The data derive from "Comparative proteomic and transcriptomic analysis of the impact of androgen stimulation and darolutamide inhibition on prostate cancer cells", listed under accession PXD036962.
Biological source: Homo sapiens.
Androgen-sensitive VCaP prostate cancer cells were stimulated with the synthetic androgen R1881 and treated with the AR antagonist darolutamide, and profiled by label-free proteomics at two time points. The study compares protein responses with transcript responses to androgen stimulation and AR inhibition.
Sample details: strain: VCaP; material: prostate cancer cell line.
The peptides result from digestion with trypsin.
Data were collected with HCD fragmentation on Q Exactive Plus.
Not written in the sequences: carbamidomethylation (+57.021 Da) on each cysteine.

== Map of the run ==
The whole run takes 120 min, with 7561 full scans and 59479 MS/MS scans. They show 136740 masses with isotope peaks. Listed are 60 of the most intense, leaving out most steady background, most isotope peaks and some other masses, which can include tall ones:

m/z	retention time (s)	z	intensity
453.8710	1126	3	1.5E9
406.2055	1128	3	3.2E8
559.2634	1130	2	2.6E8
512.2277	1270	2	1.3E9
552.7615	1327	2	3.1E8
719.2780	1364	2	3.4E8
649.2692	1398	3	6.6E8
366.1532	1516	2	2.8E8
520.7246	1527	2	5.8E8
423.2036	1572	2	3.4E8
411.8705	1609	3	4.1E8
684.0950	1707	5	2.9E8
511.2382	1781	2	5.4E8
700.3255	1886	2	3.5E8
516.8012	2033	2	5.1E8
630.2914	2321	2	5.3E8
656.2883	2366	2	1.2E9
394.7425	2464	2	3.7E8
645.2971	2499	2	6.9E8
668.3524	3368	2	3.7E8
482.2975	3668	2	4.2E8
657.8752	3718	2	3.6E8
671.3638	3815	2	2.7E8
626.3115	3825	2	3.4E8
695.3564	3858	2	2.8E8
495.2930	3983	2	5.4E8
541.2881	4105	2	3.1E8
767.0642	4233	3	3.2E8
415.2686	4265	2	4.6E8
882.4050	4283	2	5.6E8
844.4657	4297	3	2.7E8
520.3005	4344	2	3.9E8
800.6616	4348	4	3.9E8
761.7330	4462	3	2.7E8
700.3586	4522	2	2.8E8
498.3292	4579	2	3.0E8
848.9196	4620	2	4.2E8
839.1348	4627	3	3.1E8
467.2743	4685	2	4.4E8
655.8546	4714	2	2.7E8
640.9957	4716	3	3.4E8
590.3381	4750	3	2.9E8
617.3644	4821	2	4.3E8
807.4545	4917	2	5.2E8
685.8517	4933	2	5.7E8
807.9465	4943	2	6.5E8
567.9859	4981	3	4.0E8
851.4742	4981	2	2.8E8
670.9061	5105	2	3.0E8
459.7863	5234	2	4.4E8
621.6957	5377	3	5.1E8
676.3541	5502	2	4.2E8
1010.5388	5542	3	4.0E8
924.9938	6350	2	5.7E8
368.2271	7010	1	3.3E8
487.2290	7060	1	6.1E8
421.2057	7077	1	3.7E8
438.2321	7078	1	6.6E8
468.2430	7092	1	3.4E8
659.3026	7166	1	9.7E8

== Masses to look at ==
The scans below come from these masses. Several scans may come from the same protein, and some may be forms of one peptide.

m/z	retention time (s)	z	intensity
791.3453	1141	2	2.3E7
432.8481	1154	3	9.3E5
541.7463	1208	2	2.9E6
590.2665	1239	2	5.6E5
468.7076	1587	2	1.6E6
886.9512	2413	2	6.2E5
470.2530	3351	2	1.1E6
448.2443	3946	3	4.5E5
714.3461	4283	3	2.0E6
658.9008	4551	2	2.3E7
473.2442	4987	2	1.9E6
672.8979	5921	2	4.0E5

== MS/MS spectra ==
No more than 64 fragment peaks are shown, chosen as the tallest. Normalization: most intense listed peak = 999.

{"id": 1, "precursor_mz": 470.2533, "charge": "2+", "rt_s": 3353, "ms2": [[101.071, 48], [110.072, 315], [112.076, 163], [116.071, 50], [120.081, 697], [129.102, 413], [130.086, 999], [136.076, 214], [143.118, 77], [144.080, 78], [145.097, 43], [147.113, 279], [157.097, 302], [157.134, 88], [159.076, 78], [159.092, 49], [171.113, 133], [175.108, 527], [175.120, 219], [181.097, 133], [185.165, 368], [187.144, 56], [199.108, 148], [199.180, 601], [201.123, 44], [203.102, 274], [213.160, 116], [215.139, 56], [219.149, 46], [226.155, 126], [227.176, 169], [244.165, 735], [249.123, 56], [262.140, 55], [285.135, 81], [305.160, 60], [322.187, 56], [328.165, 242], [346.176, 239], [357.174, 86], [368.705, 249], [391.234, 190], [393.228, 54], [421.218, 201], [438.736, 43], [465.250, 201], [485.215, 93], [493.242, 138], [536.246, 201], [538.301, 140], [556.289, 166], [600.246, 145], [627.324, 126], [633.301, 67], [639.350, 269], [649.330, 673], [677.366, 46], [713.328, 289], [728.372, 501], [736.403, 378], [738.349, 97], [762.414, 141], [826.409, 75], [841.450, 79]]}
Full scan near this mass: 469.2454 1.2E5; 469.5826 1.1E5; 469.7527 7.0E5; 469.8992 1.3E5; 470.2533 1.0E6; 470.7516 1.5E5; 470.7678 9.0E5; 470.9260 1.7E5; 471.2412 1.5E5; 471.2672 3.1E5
Ion assignments: 120.081 imm. F | 129.102 y1-H2O | 130.086 y1-NH3 | 147.113 y1 | 175.108 a2 | 203.102 b2 | 226.155 y2-H2O | 244.165 y2 | 328.165 internal PTF-H2O | 346.176 internal PTF | 368.705 y6²⁺ | 391.234 y3 | 493.242 internal PTFF | 538.301 y4 | 639.350 y5 | 736.403 y6
Best hit: TTPTFFPK selected as M+1
ID confidence: 0.90
Not ruled out: none
Another precursor seems to contribute: VLTAYAFR/2 at m/z 470.77, with 175.120 y1 | 213.160 b2 | 322.187 y2 | 393.228 y3 | 556.289 y4 | 627.324 y5 | 728.372 y6

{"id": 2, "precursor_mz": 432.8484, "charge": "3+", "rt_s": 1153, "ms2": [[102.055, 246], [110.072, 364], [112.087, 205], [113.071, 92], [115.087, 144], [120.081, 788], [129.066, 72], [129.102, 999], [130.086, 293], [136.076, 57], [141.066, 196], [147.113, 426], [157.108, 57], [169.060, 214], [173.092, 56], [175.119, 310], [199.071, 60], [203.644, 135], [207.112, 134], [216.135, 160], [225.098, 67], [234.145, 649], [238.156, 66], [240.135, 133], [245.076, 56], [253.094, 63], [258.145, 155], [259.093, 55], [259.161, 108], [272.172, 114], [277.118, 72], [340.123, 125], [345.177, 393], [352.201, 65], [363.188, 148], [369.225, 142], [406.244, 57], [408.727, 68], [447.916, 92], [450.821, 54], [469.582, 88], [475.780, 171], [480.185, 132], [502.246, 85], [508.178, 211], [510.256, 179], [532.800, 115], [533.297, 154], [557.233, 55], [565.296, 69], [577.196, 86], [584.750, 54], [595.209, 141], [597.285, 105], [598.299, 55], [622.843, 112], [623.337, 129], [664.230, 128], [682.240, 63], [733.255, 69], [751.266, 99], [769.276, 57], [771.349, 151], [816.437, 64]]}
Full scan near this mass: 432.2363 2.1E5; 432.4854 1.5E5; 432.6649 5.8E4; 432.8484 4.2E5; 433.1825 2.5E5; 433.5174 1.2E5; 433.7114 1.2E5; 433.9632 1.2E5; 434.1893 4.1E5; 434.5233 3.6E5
Ion assignments: 102.055 a1 | 110.072 imm. H | 120.081 imm. F | 129.102 y1-H2O | 130.086 y1-NH3 | 147.113 y1 | 169.060 b2-H2O | 173.092 y3-H2O²⁺ | 216.135 y2-H2O | 225.098 internal HS | 234.145 y2 | 253.094 internal DH | 277.118 internal FE | 340.123 internal SDH | 345.177 y3-H2O | 363.188 y3 | 508.178 b5-H2O | 510.256 y4 | 595.209 b6-H2O | 597.285 y5 | 682.240 b7-H2O | 769.276 b8-H2O | 771.349 y7
Best hit: EGSDHSSSFESK
ID confidence: 0.99
Not ruled out: none

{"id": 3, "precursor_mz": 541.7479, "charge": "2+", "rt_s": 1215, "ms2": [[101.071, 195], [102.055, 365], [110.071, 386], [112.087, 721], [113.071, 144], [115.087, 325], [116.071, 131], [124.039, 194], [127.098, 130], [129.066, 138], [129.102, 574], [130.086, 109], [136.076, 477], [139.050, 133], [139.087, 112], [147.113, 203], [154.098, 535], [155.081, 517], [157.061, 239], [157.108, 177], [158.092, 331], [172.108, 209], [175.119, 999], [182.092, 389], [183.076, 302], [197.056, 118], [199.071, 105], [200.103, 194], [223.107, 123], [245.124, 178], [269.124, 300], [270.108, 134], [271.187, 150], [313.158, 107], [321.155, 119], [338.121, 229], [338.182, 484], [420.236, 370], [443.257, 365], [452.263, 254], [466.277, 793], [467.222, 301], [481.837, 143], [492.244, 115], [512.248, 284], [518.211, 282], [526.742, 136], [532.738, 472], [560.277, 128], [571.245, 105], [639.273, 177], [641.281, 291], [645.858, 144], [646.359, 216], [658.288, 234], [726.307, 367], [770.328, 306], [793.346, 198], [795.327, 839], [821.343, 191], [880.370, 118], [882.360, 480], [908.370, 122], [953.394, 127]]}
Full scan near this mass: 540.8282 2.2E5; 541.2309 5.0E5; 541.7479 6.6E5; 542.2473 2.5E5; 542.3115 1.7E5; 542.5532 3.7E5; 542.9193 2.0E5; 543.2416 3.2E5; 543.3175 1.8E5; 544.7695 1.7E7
Ion assignments: 101.071 imm. Q | 102.055 imm. E | 112.087 imm. R-NH3 | 129.066 a1 | 136.076 imm. Y | 157.061 b1 | 157.108 y1-H2O | 158.092 y1-NH3 | 175.119 y1 | 245.124 y2-NH3 | 313.158 b2 | 512.248 y4 | 532.738 p-H2O²⁺ | 571.245 b4 | 641.281 y5 | 658.288 b5 | 770.328 y6 | 793.346 a6 | 821.343 b6 | 908.370 b7
Best hit: [Formyl]-QREESYSR
ID confidence: 0.85
Not ruled out: none

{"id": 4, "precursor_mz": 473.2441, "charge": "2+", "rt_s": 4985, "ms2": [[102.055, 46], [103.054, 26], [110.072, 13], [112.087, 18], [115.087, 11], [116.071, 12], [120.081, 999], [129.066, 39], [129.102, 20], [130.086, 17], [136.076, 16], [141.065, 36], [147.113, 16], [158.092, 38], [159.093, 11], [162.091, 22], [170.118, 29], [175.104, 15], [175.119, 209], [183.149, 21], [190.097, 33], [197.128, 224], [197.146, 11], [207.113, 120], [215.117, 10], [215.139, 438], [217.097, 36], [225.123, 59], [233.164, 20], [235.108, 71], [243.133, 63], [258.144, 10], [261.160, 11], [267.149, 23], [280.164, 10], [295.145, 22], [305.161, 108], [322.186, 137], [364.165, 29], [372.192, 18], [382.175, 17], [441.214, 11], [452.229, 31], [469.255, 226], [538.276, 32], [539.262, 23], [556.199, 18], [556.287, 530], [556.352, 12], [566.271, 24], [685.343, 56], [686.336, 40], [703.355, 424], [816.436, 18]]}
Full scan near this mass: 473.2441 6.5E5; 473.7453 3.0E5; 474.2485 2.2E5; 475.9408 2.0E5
Ion assignments: 102.055 a1 | 112.087 imm. R-NH3 | 120.081 imm. F | 158.092 y1-NH3 | 175.119 y1 | 207.113 internal FS-CO | 215.139 a2 | 217.097 internal FS-H2O | 225.123 b2-H2O | 233.164 internal LF-CO | 235.108 internal FS | 243.133 b2 | 261.160 internal LF | 267.149 internal FF-CO | 295.145 internal FF | 305.161 y2-NH3 | 322.186 y2 | 364.165 internal FSF-H2O | 372.192 b3-H2O | 382.175 internal FSF | 452.229 y3-NH3 | 469.255 y3 | 538.276 y4-H2O | 539.262 y4-NH3 | 556.287 y4 | 685.343 y5-H2O | 703.355 y5 | 816.436 y6
Best hit: ELFSFFR
ID confidence: 0.99
Not ruled out: none

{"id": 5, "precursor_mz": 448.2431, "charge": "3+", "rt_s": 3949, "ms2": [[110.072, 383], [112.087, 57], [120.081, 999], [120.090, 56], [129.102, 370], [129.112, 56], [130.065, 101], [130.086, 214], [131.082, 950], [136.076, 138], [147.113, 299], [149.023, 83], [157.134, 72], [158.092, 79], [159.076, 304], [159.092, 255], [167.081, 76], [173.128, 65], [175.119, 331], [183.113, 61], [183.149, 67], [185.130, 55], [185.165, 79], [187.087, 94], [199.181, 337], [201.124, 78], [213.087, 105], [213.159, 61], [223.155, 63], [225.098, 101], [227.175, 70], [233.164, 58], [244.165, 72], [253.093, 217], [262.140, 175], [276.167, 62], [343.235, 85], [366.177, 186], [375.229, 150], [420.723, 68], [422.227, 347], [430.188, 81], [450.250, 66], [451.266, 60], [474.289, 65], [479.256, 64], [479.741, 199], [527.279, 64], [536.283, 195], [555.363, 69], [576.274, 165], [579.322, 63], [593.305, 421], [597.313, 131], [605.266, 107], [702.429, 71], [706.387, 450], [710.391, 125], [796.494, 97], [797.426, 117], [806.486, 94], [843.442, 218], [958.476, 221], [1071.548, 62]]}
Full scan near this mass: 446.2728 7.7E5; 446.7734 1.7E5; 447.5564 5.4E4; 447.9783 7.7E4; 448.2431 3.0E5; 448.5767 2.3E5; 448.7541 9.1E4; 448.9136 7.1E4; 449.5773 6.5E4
Ion assignments: 110.072 imm. H | 112.087 imm. R-NH3 | 120.081 imm. F | 131.082 a2 | 158.092 y1-NH3 | 159.076 b2 | 175.119 y1 | 244.165 a3 | 479.741 y8²⁺ | 536.283 b10²⁺ | 958.476 y8 | 1071.548 b10
Best hit: SAILVSEFSHPR
ID confidence: 0.75
Not ruled out: none

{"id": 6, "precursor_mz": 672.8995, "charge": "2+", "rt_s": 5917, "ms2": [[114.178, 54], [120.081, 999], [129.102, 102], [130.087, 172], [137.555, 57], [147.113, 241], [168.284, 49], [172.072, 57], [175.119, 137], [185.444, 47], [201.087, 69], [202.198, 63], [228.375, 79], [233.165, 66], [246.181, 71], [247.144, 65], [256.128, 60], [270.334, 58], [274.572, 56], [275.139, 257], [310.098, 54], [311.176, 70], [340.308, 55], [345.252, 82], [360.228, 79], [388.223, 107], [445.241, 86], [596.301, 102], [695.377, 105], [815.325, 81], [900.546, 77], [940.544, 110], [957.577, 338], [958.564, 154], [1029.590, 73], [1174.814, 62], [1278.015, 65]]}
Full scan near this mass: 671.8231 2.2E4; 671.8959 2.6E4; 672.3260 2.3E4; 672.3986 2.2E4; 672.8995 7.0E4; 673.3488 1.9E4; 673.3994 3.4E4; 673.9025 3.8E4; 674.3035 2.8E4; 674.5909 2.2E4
Ion assignments: 120.081 imm. F | 129.102 y1-H2O | 130.087 y1-NH3 | 147.113 y1 | 172.072 internal GN | 246.181 y2 | 247.144 a2 | 275.139 b2 | 345.252 y3 | 360.228 a3 | 388.223 b3 | 445.241 b4 | 900.546 y8 | 940.544 y9-NH3 | 957.577 y9
Best hit: [Formyl]-VFIGNLNTLVVK
ID confidence: 0.90
Not ruled out: none

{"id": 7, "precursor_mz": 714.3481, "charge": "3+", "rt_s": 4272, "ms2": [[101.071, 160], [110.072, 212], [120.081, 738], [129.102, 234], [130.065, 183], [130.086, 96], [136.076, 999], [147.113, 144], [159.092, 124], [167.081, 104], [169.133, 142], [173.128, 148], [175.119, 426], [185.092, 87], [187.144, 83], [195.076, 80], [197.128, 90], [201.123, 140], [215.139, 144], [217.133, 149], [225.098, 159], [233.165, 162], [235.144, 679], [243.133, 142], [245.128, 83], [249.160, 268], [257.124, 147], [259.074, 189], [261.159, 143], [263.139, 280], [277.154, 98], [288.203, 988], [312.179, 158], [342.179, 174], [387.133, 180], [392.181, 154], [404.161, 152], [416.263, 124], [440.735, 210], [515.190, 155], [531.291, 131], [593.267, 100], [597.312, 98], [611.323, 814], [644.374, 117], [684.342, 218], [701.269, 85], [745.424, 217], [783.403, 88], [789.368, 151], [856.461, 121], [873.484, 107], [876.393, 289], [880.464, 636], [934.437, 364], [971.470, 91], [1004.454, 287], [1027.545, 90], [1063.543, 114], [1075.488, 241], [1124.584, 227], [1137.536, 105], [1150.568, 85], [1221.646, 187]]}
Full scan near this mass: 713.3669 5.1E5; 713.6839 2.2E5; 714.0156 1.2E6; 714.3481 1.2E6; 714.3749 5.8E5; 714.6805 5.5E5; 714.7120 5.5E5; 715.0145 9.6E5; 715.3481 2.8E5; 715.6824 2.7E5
Ion assignments: 101.071 imm. Q | 110.072 imm. H | 120.081 imm. F | 159.092 imm. W | 169.133 internal PV-CO | 173.128 internal SI-CO | 175.119 y1 | 197.128 internal PV | 201.123 internal SI | 217.133 internal PF-CO | 245.128 internal PF | 257.124 internal QQ | 259.074 b2-H2O | 288.203 y2 | 342.179 internal PPF | 387.133 b3-H2O | 404.161 internal M[Oxidation]QQ | 440.735 y8²⁺ | 515.190 b4-H2O | 593.267 internal PVSGHD | 597.312 y5 | 611.323 y11²⁺ | 684.342 y6 | 701.269 b5-H2O | 783.403 y7 | 880.464 y8 | 1124.584 y10 | 1221.646 y11
Best hit: EM[Oxidation]QQWSIPPFPVSGHDIR selected as M+1
ID confidence: 0.99
Not ruled out: none

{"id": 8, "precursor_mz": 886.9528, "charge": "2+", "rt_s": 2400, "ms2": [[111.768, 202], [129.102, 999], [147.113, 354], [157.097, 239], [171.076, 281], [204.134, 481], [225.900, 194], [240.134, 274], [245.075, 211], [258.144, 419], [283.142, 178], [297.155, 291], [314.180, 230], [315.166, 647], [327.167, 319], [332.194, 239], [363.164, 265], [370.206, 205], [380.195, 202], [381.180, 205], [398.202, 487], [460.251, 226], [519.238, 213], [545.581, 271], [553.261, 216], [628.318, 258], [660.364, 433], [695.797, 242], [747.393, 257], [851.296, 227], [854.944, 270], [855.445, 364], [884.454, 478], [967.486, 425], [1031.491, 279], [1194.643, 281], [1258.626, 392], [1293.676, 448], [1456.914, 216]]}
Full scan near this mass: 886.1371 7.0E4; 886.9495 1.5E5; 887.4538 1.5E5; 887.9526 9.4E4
Ion assignments: 129.102 a2 | 147.113 y1 | 157.097 b2 | 204.134 y2 | 240.134 b3-H2O | 258.144 b3 | 314.180 y3-H2O | 315.166 y3-NH3 | 327.167 b4-H2O | 332.194 y3 | 370.206 internal LQQ | 398.202 b5-H2O | 460.251 y4 | 660.364 y6 | 747.393 y7 | 884.454 y8 | 1031.491 y9 | 1258.626 y11
Best hit: GVTSAVNIM[Oxidation]HSSLQQGK
ID confidence: 0.99
Not ruled out: none

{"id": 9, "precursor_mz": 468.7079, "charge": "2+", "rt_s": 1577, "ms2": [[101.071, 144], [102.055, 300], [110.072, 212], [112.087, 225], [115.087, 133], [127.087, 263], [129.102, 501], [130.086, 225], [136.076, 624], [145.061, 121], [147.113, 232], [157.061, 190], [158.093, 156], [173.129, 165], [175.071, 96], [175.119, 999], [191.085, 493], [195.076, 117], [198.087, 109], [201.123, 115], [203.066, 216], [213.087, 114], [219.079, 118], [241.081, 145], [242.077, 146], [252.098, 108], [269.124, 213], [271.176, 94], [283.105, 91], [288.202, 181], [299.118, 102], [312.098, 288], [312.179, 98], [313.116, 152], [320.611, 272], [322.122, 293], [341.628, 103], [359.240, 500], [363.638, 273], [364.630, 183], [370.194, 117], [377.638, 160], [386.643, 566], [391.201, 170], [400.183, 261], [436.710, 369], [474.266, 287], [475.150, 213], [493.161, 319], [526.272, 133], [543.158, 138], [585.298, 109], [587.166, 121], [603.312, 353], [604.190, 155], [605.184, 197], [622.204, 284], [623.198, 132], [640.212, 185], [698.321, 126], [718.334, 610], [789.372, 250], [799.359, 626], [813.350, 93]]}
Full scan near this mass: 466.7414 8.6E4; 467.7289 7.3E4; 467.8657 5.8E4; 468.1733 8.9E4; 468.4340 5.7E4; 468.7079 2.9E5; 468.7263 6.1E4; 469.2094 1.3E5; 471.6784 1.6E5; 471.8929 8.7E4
Ion assignments: 102.055 imm. E | 112.087 imm. R-NH3 | 158.093 y1-NH3 | 175.119 y1 | 191.085 a2 | 219.079 b2 | 271.176 y2-NH3 | 288.202 y2 | 359.240 y3 | 436.710 p-CH4SO²⁺ | 474.266 y4 | 585.298 y5-H2O | 603.312 y5 | 718.334 y6 | 789.372 y7
Best hit: M[Oxidation]ADEDALR
ID confidence: 0.99
Not ruled out: none

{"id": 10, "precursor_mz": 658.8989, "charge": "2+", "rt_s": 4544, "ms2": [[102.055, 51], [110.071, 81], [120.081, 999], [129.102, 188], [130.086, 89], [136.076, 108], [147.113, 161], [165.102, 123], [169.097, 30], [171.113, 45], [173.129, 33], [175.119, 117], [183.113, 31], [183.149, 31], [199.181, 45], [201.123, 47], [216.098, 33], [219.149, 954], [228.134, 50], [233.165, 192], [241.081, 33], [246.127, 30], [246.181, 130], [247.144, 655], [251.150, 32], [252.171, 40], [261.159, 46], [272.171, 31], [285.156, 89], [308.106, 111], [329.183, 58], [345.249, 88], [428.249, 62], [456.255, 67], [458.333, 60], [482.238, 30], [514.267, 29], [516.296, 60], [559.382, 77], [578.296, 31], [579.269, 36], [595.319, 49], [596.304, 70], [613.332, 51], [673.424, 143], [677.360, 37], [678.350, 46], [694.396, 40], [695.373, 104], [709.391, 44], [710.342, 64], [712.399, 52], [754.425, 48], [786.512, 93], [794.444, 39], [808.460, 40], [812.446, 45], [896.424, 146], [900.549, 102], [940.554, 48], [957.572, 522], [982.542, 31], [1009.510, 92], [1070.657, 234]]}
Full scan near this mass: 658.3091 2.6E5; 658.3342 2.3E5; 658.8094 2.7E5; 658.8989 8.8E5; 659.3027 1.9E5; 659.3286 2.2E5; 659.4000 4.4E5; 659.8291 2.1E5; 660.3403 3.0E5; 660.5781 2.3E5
Against scan 6, the neutral mass is about 28.00 Da lighter. Shared peaks include that scan's y1, y2, y3, y8 and y9. Shifted by that mass: scan 6's b2 to 247.144.
Ion assignments: 120.081 imm. F | 129.102 y1-H2O | 130.086 y1-NH3 | 147.113 y1 | 171.113 internal IG | 216.098 internal NT | 219.149 a2 | 228.134 internal NL | 233.165 internal FI-CO | 246.181 y2 | 247.144 b2 | 261.159 internal FI | 285.156 internal IGN | 329.183 internal LNT | 345.249 y3 | 428.249 internal NTLV | 458.333 y4 | 514.267 b5-NH3 | 559.382 y5 | 673.424 y6 | 786.512 y7 | 900.549 y8 | 940.554 y9-NH3 | 957.572 y9 | 1070.657 y10
Best hit: VFIGNLNTLVVK
ID confidence: 0.99
Not ruled out: none

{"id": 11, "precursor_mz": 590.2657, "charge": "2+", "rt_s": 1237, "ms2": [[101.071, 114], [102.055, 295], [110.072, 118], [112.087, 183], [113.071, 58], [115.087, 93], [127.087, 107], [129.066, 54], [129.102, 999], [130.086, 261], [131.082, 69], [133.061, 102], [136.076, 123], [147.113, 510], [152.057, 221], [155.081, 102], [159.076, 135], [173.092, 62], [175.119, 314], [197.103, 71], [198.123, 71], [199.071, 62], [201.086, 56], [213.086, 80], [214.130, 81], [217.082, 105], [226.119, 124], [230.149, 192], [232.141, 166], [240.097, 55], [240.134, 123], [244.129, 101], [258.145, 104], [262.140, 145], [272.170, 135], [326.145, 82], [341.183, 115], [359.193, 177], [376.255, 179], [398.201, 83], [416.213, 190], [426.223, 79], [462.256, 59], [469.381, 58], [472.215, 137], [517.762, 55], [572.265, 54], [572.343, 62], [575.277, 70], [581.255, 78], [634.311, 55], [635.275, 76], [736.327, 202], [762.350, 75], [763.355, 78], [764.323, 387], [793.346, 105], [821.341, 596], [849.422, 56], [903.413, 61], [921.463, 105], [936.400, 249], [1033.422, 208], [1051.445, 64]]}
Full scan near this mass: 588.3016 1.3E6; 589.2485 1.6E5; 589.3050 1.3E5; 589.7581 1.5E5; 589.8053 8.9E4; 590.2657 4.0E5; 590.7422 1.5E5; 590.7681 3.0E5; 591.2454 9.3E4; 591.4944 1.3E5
Ion assignments: 102.055 imm. E | 112.087 imm. R-NH3 | 129.102 y1-H2O | 130.086 y1-NH3 | 136.076 imm. Y | 147.113 y1 | 197.103 b2-NH3 | 214.130 b2 | 244.129 y2-H2O | 262.140 y2 | 326.145 b3-NH3 | 341.183 y3-H2O | 359.193 y3 | 398.201 y4-H2O | 416.213 y4 | 472.215 b4 | 581.255 p-H2O²⁺ | 635.275 b5 | 736.327 a6 | 764.323 b6 | 793.346 a7 | 821.341 b7 | 1033.422 b9
Best hit: GREEYEGPN[Deamidated]K
ID confidence: 0.99
Not ruled out: none

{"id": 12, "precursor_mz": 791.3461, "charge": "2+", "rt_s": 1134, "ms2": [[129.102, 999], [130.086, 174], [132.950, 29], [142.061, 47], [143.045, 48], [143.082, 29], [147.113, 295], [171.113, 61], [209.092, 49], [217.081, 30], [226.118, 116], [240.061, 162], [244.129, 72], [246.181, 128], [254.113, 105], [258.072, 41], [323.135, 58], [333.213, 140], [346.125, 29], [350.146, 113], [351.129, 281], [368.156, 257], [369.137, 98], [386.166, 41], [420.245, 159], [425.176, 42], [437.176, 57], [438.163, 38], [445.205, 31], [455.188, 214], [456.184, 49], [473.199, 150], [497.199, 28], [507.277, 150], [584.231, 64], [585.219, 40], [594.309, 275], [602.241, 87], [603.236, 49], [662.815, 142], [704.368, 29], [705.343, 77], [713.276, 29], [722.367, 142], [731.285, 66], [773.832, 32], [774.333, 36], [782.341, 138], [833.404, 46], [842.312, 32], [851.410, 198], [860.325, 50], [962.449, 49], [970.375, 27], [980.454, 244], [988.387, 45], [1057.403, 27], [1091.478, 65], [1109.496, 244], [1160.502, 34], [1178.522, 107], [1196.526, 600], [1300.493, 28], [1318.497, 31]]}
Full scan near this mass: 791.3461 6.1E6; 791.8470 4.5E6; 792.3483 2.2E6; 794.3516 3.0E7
Ion assignments: 129.102 y1-H2O | 130.086 y1-NH3 | 143.045 b1 | 147.113 y1 | 217.081 internal SE | 240.061 b2-H2O | 244.129 internal DK | 246.181 y2 | 258.072 b2 | 333.213 y3 | 346.125 internal SEE | 368.156 b3-H2O | 369.137 b3-NH3 | 386.166 b3 | 420.245 y4 | 445.205 a4 | 455.188 b4-H2O | 473.199 b4 | 507.277 y5 | 584.231 b5-H2O | 585.219 b5-NH3 | 594.309 y6 | 602.241 b5 | 662.815 y12²⁺ | 705.343 y7-NH3 | 713.276 b6-H2O | 722.367 y7 | 731.285 b6 | 782.341 p-H2O²⁺ | 833.404 y8-H2O | 842.312 b7-H2O | 851.410 y8 | 860.325 b7 | 962.449 y9-H2O | 970.375 b8-H2O | 980.454 y9 | 988.387 b8 | 1057.403 b9-H2O | 1091.478 y10-H2O | 1109.496 y10 | 1178.522 y11-H2O | 1196.526 y11 | 1318.497 b12-H2O
Best hit: [Formyl]-NDKSEEEQSSSSVK
ID confidence: 0.90
Not ruled out: none

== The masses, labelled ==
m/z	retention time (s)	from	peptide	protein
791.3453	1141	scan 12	[Formyl]-NDKSEEEQSSSSVK	HNRNPC
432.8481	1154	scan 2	EGSDHSSSFESK	PHF3
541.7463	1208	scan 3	[Formyl]-QREESYSR	SFPQ
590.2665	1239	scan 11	GREEYEGPN[Deamidated]K	SFPQ
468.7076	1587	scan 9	M[Oxidation]ADEDALR	RNF20
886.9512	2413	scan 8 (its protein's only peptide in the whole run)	GVTSAVNIM[Oxidation]HSSLQQGK	COG4 (rests on one peptide)
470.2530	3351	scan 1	TTPTFFPK selected as M+1	GAA
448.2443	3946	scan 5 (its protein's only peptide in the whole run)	SAILVSEFSHPR (uncertain)	FUT10, if the peptide is right (rests on one peptide)
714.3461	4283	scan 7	EM[Oxidation]QQWSIPPFPVSGHDIR selected as M+1	TRNT1
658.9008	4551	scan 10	VFIGNLNTLVVK	HNRNPC (or a close relative)
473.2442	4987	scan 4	ELFSFFR	PHF3
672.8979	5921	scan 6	[Formyl]-VFIGNLNTLVVK	HNRNPC (or a close relative)

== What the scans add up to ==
- Scans 2 and 4: 2 peptides of PHD finger protein 3 (PHF3, Q92576). These scans cover residues 700-711 and 965-971 of its 2039 residues.
- Scans 3 and 11: 2 peptides of Splicing factor, proline- and glutamine-rich (SFPQ, P23246). These scans cover residues 592-599 and 694-703 of its 707 residues.
- Scans 6, 10 and 12: 2 peptides of Heterogeneous nuclear ribonucleoproteins C1/C2 (HNRNPC, P07910). These scans cover residues 18-29 and 230-243 of its 306 residues. 1 of the peptides could also come from a close relative.